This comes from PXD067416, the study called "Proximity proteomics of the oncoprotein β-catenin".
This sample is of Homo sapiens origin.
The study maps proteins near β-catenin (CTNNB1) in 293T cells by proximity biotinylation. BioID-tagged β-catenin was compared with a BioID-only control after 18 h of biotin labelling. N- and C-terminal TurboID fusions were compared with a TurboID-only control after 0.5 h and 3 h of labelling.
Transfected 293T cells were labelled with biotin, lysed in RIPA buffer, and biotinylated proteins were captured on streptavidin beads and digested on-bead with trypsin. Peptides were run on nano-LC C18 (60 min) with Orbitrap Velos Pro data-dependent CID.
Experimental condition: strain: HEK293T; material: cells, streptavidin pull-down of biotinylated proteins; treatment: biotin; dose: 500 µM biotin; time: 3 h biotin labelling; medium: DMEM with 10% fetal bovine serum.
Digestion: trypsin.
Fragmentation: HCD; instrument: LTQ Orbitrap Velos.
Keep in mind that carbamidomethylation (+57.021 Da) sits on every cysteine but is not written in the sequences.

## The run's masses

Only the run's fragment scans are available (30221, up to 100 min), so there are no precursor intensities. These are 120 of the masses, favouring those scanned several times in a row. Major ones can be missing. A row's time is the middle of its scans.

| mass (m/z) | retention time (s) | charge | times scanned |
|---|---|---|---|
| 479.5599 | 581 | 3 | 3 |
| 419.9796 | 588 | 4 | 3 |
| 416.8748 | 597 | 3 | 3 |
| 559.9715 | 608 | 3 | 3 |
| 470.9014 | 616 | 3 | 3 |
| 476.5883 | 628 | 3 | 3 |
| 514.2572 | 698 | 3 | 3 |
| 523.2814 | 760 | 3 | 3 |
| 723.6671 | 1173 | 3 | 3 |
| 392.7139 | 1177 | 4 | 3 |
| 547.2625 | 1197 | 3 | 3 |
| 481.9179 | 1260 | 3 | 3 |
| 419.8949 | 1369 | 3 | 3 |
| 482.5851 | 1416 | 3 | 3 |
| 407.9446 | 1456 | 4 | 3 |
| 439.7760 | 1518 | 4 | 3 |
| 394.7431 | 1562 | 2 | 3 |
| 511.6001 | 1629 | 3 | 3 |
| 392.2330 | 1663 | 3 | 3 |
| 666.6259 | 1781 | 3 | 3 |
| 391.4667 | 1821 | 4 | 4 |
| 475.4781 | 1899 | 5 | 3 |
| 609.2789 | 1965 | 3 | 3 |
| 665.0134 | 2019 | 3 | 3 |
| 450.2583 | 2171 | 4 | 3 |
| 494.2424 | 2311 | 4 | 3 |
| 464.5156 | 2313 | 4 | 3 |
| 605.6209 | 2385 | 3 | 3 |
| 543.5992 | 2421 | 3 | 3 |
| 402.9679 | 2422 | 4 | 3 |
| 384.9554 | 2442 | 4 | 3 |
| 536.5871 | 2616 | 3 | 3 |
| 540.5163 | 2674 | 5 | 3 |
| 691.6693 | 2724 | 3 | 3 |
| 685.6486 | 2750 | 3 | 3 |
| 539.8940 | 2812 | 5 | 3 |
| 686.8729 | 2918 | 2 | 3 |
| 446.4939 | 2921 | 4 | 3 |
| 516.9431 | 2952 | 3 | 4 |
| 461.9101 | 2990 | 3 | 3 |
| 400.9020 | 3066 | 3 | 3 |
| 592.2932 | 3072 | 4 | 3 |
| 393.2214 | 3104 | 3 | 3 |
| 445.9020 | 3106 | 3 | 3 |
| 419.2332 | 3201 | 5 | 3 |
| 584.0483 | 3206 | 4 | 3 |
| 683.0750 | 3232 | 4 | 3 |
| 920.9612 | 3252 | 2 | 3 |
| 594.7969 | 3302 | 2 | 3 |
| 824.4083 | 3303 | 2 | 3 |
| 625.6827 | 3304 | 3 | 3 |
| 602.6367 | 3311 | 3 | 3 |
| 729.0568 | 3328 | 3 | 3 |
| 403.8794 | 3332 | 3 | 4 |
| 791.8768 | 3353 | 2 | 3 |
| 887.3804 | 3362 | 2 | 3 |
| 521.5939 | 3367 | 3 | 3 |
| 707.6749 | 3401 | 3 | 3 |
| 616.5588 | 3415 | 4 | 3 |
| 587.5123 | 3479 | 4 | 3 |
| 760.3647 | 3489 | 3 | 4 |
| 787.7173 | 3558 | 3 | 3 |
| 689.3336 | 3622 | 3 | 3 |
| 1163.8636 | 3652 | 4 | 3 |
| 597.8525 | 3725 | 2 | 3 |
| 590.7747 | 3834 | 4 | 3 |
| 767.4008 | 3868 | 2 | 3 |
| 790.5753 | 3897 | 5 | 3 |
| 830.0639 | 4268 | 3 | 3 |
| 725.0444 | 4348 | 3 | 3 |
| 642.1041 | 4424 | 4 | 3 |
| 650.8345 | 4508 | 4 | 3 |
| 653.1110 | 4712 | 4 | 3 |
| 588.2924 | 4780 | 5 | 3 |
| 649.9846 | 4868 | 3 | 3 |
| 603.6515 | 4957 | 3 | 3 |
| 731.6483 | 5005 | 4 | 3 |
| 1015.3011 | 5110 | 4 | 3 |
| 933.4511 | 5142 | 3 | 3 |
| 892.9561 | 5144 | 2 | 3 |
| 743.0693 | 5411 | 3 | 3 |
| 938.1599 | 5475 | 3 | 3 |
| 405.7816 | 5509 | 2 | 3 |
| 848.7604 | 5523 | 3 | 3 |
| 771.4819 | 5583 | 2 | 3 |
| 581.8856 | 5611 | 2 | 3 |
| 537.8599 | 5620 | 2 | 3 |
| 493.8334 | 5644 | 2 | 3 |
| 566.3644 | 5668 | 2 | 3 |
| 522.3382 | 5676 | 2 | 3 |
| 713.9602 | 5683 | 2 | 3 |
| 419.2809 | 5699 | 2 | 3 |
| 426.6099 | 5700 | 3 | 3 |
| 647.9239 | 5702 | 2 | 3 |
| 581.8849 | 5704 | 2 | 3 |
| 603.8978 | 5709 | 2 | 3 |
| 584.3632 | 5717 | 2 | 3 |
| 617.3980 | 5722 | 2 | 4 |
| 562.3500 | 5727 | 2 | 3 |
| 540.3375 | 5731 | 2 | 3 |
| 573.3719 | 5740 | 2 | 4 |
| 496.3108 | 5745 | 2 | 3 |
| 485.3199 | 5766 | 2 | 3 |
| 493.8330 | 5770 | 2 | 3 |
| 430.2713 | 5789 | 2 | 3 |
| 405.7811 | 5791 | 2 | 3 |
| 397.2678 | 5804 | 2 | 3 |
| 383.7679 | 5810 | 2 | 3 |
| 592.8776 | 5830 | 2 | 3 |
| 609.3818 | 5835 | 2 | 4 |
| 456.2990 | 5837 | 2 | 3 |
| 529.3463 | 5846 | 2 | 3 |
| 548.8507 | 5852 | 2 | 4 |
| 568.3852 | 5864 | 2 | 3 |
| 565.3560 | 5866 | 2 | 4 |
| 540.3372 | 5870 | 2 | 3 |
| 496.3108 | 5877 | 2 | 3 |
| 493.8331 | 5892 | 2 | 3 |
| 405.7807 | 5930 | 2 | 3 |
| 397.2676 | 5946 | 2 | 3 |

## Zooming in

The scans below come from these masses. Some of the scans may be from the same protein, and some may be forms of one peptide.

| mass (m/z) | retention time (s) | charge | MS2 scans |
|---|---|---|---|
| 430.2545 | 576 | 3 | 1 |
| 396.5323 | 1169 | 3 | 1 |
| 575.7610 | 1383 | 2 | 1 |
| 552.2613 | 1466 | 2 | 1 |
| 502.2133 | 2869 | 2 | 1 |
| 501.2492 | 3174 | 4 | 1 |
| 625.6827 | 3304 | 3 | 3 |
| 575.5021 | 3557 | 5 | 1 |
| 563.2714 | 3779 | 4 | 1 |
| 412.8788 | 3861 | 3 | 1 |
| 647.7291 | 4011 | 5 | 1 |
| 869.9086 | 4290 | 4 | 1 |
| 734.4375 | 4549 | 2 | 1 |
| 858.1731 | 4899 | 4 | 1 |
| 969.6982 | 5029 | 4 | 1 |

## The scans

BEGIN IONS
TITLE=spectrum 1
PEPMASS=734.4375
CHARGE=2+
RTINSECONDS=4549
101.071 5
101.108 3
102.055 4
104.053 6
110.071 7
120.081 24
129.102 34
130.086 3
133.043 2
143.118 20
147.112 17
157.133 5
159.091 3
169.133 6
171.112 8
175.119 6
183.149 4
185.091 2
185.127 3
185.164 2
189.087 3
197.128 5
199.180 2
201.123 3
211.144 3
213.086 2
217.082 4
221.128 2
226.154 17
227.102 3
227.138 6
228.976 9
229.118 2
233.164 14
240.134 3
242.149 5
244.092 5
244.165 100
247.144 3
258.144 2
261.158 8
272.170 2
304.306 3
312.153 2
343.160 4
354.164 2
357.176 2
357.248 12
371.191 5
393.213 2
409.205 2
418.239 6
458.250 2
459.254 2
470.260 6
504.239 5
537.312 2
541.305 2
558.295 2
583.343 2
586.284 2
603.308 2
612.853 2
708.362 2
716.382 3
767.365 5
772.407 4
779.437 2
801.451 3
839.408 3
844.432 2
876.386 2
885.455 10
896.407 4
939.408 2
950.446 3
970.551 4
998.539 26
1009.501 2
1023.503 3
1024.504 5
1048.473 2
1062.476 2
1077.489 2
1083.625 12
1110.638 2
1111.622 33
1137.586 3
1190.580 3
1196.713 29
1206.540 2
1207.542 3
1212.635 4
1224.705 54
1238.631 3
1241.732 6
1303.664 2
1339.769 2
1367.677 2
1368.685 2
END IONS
Best candidate: [Acetyl]-AIPGRQYGLILPK
Confidence: secure
Alternative assignments: none found
Peaks accounted for:
101.07 Imm-Q
101.11 Imm-K
129.10 y1-H2O
130.09 y1-NH3
147.11 y1
226.15 y2-H2O
227.14 b2
244.17 y2
357.25 y3
537.31 b5
612.85 b11++
885.46 b8
998.54 b9
1083.63 a10
1111.62 b10
1196.71 a11
1224.71 b11
1241.73 y11

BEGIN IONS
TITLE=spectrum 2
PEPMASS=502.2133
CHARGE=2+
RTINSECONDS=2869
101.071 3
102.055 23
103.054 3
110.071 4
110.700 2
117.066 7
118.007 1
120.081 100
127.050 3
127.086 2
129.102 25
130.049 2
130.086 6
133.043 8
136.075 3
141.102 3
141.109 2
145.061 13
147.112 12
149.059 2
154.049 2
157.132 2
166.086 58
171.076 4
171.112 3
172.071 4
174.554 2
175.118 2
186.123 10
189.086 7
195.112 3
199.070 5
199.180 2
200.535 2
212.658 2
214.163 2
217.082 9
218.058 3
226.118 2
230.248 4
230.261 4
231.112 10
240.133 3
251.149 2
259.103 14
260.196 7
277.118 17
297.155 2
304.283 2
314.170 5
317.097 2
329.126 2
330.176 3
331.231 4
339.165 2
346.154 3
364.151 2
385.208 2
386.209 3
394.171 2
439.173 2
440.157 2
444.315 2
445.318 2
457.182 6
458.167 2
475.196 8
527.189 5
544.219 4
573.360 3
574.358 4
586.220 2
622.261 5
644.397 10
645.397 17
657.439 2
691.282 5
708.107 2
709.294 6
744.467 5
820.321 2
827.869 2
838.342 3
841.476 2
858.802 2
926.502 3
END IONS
Best candidate: CGKEFSEF
Confidence: secure
Alternative assignments: none found
Peaks accounted for:
102.06 Imm-E
120.08 Imm-F
133.04 a1
166.09 y1
186.12 GK internal
189.09 SE-CO internal
199.07 SE-H2O internal
217.08 SE internal
218.06 b2
277.12 y2-H2O
329.13 b3-NH3
346.15 b3
364.15 y3-H2O
457.18 b4-H2O
458.17 b4-NH3
475.20 b4
622.26 b5
691.28 b6-H2O
709.29 b6
820.32 b7-H2O
838.34 b7
Probable second peptide in the scan: SGNVAELALK/2 at m/z 501.29, with b2 145.06, y1 147.11, b3 259.10, y2 260.20, y3 331.23, y4 444.32, y5 573.36, y6 644.40

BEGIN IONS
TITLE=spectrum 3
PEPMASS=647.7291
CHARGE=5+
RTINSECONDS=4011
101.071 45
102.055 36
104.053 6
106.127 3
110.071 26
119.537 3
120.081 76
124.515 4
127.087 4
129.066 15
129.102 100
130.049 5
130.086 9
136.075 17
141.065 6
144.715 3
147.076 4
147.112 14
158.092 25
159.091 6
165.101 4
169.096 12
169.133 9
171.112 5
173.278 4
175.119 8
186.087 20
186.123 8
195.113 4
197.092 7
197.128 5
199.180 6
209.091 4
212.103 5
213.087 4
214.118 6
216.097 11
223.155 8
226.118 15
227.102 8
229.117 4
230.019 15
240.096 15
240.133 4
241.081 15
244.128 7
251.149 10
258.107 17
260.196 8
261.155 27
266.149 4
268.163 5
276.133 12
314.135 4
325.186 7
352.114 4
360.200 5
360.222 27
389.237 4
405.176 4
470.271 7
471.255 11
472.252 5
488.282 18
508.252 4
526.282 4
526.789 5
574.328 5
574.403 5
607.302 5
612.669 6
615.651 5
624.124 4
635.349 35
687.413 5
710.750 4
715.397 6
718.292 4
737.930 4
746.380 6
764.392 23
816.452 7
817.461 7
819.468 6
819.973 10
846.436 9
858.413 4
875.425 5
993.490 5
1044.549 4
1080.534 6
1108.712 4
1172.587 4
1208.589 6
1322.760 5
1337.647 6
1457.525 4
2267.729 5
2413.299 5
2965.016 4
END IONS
Best candidate: KLMQLQHEKAELEQHLEQEQEFQVNK
Confidence: probable
Alternative assignments: none found
Peaks accounted for:
101.07 Imm-Q
102.06 Imm-E
104.05 Imm-M
110.07 Imm-H
120.08 Imm-F
129.10 y1-H2O
130.09 y1-NH3
147.11 y1
244.13 y2-NH3
251.15 b4++
261.16 y2
360.22 y3
405.18 QEF internal
470.27 y4-H2O
471.26 y4-NH3
488.28 y4
508.25 LQHE internal
635.35 y5
746.38 y6-H2O
764.39 y6
875.43 y7-NH3

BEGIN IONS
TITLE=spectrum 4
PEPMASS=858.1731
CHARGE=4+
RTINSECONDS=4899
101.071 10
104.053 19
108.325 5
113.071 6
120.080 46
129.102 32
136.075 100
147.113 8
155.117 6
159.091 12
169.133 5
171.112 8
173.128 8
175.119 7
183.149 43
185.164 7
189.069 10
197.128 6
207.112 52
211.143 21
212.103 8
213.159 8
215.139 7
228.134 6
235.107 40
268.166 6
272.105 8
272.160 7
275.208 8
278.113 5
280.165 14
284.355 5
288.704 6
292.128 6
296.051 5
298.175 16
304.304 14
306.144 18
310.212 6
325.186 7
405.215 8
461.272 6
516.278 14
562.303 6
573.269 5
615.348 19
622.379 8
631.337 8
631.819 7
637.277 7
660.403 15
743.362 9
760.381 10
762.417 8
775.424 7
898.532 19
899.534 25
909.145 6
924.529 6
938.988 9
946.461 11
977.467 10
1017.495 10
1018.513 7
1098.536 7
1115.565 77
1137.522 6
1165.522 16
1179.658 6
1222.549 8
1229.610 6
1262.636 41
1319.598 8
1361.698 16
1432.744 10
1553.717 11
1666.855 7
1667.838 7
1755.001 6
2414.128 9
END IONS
Best candidate: YAGGTNDKGIGMGMTVPISFAVFPNEDGSLQKK
Confidence: secure
Alternative assignments: none found
Peaks accounted for:
101.07 Imm-Q
104.05 Imm-M
120.08 Imm-F
129.10 y1-H2O
136.08 Imm-Y
147.11 y1
169.13 VP-CO internal
183.15 PI-CO internal
189.07 GM internal
197.13 VP internal
207.11 a2
211.14 PI internal
212.10 PN internal
228.13 GIG internal
235.11 b2
275.21 y2
280.17 TVP-H2O internal
292.13 b3
298.18 TVP internal
306.14 SFA internal
310.21 VPI internal
405.22 SFAV internal
516.28 PISFA internal
615.35 PISFAV internal
631.82 y11++
660.40 y6
775.42 y7
938.99 y17++
977.47 b10
1018.51 y9
1098.54 y10-NH3
1115.57 y10
1165.52 b12
1222.55 b13
1262.64 y11
1361.70 y12
1432.74 y13
1553.72 b16
1666.86 y15
Probable second peptide in the scan: GLTPPASYNLDDDQAAWENELQK/3 at m/z 859.06, with b2 171.11, b3 272.16, y5 631.34, y6 760.38, y7 946.46, y8 1017.50

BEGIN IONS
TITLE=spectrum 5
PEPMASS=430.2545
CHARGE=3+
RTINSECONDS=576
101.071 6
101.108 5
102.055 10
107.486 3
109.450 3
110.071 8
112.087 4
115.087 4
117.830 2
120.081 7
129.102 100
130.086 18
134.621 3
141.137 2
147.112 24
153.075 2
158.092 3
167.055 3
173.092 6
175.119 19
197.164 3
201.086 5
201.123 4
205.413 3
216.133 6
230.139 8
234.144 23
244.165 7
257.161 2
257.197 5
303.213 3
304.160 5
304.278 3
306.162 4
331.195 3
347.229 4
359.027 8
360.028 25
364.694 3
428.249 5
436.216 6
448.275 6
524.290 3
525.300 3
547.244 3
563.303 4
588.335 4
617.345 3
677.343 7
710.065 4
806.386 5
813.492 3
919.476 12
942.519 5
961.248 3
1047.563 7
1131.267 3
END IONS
Best candidate: IKKLENDTISK
Confidence: secure
Alternative assignments: none found
Peaks accounted for:
101.11 Imm-K
102.06 Imm-E
129.10 y1-H2O
130.09 y1-NH3
147.11 y1
216.13 y2-H2O
234.14 y2
347.23 y3
448.28 y4
524.29 y9++
563.30 y5
588.34 y10++
677.34 y6
806.39 y7
919.48 y8
942.52 b8
1047.56 y9

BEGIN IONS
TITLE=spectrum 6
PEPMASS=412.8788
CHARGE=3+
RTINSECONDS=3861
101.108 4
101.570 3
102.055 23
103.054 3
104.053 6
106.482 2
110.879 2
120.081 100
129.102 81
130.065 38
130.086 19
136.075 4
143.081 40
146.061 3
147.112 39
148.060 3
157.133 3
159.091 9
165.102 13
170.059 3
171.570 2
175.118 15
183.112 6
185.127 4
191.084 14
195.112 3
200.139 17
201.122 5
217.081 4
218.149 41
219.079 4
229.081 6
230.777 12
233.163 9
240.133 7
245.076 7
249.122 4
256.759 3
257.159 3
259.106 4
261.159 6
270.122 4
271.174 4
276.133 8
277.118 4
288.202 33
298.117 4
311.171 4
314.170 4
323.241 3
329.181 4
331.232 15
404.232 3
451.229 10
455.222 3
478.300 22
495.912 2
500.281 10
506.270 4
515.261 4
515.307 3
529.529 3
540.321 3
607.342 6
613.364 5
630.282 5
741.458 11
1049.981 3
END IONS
Best candidate: AKEWDEFLAK
Confidence: secure
Alternative assignments: none found
Peaks accounted for:
101.11 Imm-K
102.06 Imm-E
120.08 Imm-F
129.10 y1-H2O
130.09 y1-NH3
147.11 y1
159.09 Imm-W
183.11 b2-NH3
200.14 b2
201.12 y2-NH3
218.15 y2
311.17 b3-H2O
329.18 b3
331.23 y3
478.30 y4
515.26 b4
607.34 y5
630.28 b5

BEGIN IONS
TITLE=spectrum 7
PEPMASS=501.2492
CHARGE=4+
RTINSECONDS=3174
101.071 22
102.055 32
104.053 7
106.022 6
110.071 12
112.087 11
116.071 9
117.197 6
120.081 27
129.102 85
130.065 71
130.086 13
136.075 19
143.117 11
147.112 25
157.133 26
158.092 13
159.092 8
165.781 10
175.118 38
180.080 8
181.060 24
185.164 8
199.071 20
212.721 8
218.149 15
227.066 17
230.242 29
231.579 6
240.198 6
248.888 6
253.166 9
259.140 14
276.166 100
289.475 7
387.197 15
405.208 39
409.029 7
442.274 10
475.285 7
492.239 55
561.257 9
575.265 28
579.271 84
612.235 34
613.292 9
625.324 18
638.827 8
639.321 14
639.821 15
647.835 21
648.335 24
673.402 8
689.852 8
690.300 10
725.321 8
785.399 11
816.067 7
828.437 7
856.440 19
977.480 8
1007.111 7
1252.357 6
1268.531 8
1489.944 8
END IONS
Best candidate: EDDNRILRPWQSSETR
Confidence: probable
Alternative assignments: none found
Peaks accounted for:
101.07 Imm-Q
102.06 a1
112.09 Imm-R-NH3
158.09 y1-NH3
159.09 Imm-W
175.12 y1
227.07 b2-H2O
259.14 y2-NH3
276.17 y2
387.20 y3-H2O
405.21 y3
492.24 y4
561.26 y5-H2O
579.27 y5
612.24 b5-H2O
639.32 b10-H2O++
639.82 b10-H2O++ isotope
690.30 y6-NH3
725.32 b6-H2O

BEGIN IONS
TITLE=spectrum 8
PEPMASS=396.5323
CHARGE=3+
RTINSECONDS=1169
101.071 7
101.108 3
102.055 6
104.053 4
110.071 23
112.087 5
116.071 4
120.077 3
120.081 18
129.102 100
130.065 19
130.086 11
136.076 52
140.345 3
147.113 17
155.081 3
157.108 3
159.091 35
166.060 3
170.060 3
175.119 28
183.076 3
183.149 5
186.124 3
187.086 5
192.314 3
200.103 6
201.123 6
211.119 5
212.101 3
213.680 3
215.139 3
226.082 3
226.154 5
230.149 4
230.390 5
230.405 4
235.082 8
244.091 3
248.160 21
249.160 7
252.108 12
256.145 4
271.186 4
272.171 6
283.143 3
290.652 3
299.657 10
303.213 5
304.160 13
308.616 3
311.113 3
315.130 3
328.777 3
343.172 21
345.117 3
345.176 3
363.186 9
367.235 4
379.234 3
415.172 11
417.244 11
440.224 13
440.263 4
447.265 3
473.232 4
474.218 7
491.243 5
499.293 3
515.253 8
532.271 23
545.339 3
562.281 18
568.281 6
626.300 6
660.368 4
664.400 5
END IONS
Best candidate: ARDPWAQDTK
Confidence: secure
Alternative assignments: none found
Peaks accounted for:
101.07 Imm-Q
101.11 Imm-K
112.09 Imm-R-NH3
116.07 y2-NH3++
129.10 y1-H2O
130.09 y1-NH3
147.11 y1
159.09 Imm-W
211.12 b2-NH3
212.10 b4-NH3++
230.15 y2-H2O
248.16 y2
315.13 AQD internal
343.17 b3
345.18 y3-H2O
363.19 y3
440.22 b4
473.23 y4-H2O
474.22 y4-NH3
491.24 y4
562.28 y5
626.30 b5

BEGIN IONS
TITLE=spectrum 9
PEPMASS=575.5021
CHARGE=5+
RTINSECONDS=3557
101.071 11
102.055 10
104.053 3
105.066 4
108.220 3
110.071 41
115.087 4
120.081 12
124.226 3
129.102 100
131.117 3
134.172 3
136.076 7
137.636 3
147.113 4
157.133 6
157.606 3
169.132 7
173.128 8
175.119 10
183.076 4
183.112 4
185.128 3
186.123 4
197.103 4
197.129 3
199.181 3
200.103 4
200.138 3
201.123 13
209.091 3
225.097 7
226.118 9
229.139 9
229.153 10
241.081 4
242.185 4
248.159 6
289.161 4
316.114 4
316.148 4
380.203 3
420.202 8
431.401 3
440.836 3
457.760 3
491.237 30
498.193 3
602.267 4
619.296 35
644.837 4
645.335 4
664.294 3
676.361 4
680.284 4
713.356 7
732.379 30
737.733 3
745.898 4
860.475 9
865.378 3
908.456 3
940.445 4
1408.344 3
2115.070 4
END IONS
Best candidate: INKHNNQQALSHSIEEGLKIQAMNR
Confidence: probable
Alternative assignments: none found
Peaks accounted for:
101.07 Imm-Q
102.06 Imm-E
104.05 Imm-M
110.07 Imm-H
175.12 y1
200.14 a2
289.16 y2
316.11 EEG internal
380.20 NKH internal
420.20 y3
491.24 y4
602.27 y5-NH3
619.30 y5
644.84 y11++
645.34 y11++ isotope
732.38 y6
860.48 y7

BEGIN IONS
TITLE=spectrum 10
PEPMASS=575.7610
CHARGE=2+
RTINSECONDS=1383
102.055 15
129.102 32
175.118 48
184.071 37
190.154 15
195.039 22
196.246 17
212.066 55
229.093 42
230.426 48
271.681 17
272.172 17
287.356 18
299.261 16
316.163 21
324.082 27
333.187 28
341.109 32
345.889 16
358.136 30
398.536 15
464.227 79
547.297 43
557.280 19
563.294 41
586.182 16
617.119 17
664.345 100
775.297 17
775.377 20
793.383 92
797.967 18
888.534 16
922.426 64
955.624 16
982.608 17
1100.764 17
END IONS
Best candidate: NNEETVMSAR
Confidence: secure
Alternative assignments: none found
Peaks accounted for:
102.06 Imm-E
175.12 y1
212.07 b2-NH3
229.09 b2
316.16 y3-NH3
333.19 y3
341.11 b3-NH3
358.14 b3
464.23 y4
563.29 y5
664.35 y6
775.38 y7-H2O
793.38 y7
922.43 y8

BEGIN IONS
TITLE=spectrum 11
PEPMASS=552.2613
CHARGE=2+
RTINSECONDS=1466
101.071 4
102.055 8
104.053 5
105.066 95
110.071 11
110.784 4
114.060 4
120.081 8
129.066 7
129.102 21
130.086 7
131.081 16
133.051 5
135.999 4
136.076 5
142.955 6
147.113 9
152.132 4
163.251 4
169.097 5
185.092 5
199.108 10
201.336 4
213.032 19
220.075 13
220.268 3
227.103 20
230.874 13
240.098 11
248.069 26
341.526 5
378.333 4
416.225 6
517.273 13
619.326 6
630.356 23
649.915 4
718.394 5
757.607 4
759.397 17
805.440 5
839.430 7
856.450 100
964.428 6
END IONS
Best candidate: SCPELTSGPR
Confidence: secure
Alternative assignments: none found
Peaks accounted for:
102.06 Imm-E
220.08 a2
248.07 b2
416.23 y4
517.27 y5
630.36 y6
759.40 y7
839.43 y8-NH3
856.45 y8

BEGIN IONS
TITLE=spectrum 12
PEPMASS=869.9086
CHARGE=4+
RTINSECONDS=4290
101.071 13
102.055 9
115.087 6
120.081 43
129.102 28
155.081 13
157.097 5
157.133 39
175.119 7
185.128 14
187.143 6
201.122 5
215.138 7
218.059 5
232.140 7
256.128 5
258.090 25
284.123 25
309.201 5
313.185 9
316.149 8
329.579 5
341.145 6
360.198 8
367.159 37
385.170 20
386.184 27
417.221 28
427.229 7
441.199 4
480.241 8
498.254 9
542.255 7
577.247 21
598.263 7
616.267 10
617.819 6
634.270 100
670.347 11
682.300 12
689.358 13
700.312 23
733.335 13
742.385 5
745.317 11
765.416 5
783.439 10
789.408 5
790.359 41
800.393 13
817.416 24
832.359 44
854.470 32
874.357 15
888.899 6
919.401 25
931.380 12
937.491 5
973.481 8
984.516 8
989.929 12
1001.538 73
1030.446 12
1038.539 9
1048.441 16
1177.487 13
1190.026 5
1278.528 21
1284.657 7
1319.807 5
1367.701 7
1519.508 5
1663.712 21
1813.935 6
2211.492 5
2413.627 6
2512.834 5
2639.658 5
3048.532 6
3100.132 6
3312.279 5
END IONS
Best candidate: AIQNDKLAFPGETLSDIPCKTEEEGVGCGGAGR
Confidence: probable
Alternative assignments: none found
Peaks accounted for:
101.07 Imm-Q
102.06 Imm-E
120.08 Imm-F
129.10 GV-CO internal
155.08 PG internal
157.10 GV internal
157.13 a2
175.12 y1
185.13 b2
187.14 TL-CO internal
201.12 LS internal
215.14 TL internal
218.06 GC internal
232.14 y2
258.09 PC internal
284.12 PGE internal
313.19 b3
316.15 LSD internal
360.20 y4
385.17 PGET internal
386.18 PCK internal
417.22 y5
427.23 b4
498.25 PGETL internal
542.26 b5
577.25 y6
634.27 y7
670.35 b6
733.34 y8
745.32 PCKTEE internal
765.42 b7-H2O
783.44 b7
790.36 y9
832.36 y16++
854.47 b8
888.90 y17++
919.40 y10
984.52 b9-NH3
989.93 y19++
1001.54 b9
1048.44 y11
1177.49 y12
1190.03 y23++
1278.53 y13
1284.66 b12
1367.70 b13-H2O
1663.71 y16
1813.94 b17

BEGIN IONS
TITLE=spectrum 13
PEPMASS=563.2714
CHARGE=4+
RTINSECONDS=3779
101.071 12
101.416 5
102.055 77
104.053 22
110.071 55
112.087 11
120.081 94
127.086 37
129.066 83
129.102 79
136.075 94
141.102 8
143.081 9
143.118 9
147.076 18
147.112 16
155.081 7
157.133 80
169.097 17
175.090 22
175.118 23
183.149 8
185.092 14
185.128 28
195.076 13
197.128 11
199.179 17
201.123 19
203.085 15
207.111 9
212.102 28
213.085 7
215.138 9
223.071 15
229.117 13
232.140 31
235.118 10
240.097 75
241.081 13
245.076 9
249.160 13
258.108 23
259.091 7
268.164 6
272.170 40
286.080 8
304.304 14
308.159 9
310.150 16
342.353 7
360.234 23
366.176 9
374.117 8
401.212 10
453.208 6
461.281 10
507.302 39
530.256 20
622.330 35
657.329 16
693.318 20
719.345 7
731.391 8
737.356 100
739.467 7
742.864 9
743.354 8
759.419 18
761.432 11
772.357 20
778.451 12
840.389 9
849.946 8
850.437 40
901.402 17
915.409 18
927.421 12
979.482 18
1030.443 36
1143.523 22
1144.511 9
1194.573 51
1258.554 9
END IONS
Best candidate: EQLDSGRIGADEEIDDFKGR
Confidence: probable
Alternative assignments: none found
Peaks accounted for:
101.07 Imm-Q
102.06 a1
112.09 Imm-R-NH3
120.08 Imm-F
175.12 y1
232.14 y2
240.10 b2-H2O
241.08 b2-NH3
258.11 b2
360.23 y3
374.12 DEE internal
507.30 y4
622.33 y5
719.35 y6-H2O
737.36 y6
850.44 y7
979.48 y8
Probable second peptide in the scan: ALATHPGISFYEEPR/3 at m/z 563.29, with b2 185.13, y2 272.17, y3 401.21, y4 530.26, y5 693.32, b8 761.43, y6 840.39, y7 927.42, y10 1194.57

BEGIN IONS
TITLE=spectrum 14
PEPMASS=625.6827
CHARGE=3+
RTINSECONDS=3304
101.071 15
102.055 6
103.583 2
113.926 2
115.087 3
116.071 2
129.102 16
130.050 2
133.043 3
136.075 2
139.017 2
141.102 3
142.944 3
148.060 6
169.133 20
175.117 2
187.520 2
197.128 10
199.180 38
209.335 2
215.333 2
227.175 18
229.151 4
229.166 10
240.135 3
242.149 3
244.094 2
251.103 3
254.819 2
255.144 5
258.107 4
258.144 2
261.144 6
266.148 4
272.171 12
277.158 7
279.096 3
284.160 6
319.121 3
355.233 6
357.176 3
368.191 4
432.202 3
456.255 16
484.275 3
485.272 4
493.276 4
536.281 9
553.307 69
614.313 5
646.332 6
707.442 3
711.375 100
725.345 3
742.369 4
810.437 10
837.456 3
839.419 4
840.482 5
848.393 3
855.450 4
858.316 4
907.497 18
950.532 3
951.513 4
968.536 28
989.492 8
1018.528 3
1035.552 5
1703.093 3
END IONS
Best candidate: ILQEKLDQPVSAPPSPR
Confidence: secure
Alternative assignments: none found
Peaks accounted for:
101.07 Imm-Q
102.06 Imm-E
169.13 PV-CO internal
175.12 y1
197.13 PV internal
199.18 a2
227.18 b2
240.14 EK-H2O internal
242.15 LQ internal
244.09 DQ internal
255.14 y2-NH3
258.11 QE internal
258.14 EK internal
266.15 APP internal
272.17 y2
277.16 y5++
284.16 PVS internal
355.23 b3
357.18 LDQ internal
456.26 y4
484.28 b4
485.27 KLDQ internal
536.28 y5-NH3
553.31 y5
707.44 b6-H2O
711.38 y7
810.44 y8
840.48 b7
907.50 y9
950.53 b8-H2O
951.51 b8-NH3
968.54 b8
1018.53 y10-NH3
1035.55 y10

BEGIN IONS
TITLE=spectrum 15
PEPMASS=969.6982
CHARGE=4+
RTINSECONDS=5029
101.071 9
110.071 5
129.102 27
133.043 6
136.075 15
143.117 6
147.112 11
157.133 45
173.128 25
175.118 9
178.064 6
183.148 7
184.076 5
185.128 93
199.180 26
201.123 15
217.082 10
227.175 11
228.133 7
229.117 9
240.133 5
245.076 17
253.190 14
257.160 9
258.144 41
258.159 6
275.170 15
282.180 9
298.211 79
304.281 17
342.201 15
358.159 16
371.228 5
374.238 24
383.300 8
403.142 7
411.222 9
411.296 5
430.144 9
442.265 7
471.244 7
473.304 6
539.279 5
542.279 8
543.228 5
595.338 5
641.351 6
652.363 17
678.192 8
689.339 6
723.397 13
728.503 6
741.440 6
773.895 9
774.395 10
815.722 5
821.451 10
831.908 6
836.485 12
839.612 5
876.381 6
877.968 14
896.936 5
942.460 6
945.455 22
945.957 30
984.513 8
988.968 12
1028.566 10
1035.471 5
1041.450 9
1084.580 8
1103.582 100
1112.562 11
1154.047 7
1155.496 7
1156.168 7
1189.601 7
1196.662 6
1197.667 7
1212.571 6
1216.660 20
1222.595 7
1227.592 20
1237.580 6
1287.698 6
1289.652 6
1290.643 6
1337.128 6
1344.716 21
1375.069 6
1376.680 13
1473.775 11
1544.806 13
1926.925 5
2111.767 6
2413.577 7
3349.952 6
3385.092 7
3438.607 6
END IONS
Best candidate: ALLIDEVCCQNDGPHSALYTMMKDQYANYVVQK selected as M+1
Confidence: favoured
Alternative assignments: ALLIDEVCCQ[Deamidated]NDGPHSALYTMMKDQYANYVVQK [outside chance]
Deamidation and a 13C precursor both add about 1 Da.
Peaks accounted for under the best match:
101.07 Imm-Q
110.07 Imm-H
129.10 y1-H2O
133.04 Imm-C(cam)
136.08 Imm-Y
147.11 y1
157.13 a2
185.13 b2
257.16 y2-H2O
258.14 y2-NH3
275.17 y2
298.21 b3
342.20 LID internal
358.16 IDE internal
374.24 y3
383.30 a4
411.22 y7++
411.30 b4
471.24 LIDE internal
473.30 y4
689.34 y17+++
821.45 y7
984.51 y8
988.97 y16-H2O++
1112.56 y9
1155.50 y29+++
1222.60 y21++
1227.59 y10
1337.13 y23++

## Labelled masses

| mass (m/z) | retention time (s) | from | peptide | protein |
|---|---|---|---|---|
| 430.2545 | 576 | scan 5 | IKKLENDTISK | CCDC6 |
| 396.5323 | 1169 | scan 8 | ARDPWAQDTK | CHAF1A |
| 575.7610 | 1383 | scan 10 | NNEETVMSAR | NSRP1 |
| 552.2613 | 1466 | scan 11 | SCPELTSGPR | CHAF1A |
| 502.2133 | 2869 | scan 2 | CGKEFSEF | PRKACA |
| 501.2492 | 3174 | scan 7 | EDDNRILRPWQSSETR | SF1 |
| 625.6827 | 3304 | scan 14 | ILQEKLDQPVSAPPSPR | CCDC6 |
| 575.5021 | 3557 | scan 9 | INKHNNQQALSHSIEEGLKIQAMNR | RNF2 |
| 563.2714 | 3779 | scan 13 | EQLDSGRIGADEEIDDFKGR | PPIL4 |
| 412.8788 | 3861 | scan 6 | AKEWDEFLAK | CHAF1A |
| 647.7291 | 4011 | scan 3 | KLMQLQHEKAELEQHLEQEQEFQVNK | CCDC6 |
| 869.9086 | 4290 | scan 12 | AIQNDKLAFPGETLSDIPCKTEEEGVGCGGAGR | CHAF1A |
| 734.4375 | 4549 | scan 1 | [Acetyl]-AIPGRQYGLILPK | NSRP1 |
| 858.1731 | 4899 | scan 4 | YAGGTNDKGIGMGMTVPISFAVFPNEDGSLQKK | HEBP1 |
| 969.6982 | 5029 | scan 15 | ALLIDEVCCQNDGPHSALYTMMKDQYANYVVQK selected as M+1 (uncertain) | PUM2 |

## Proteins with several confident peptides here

- Scans 1 and 10: 2 peptides of Nuclear speckle splicing regulatory protein 1 (NSRP1, Q9H0G5). These scans cover residues 2-14 and 527-536 of its 558 residues.
- Scans 3, 5 and 14: 3 peptides of Coiled-coil domain-containing protein 6 (CCDC6, Q16204). These scans cover residues 148-173, 178-188 and 230-246 of its 474 residues.
- Scans 6, 8, 11 and 12: 4 peptides of Chromatin assembly factor 1 subunit A (CHAF1A, Q13111). These scans cover residues 163-195, 206-215, 583-592 and 665-674 of its 956 residues.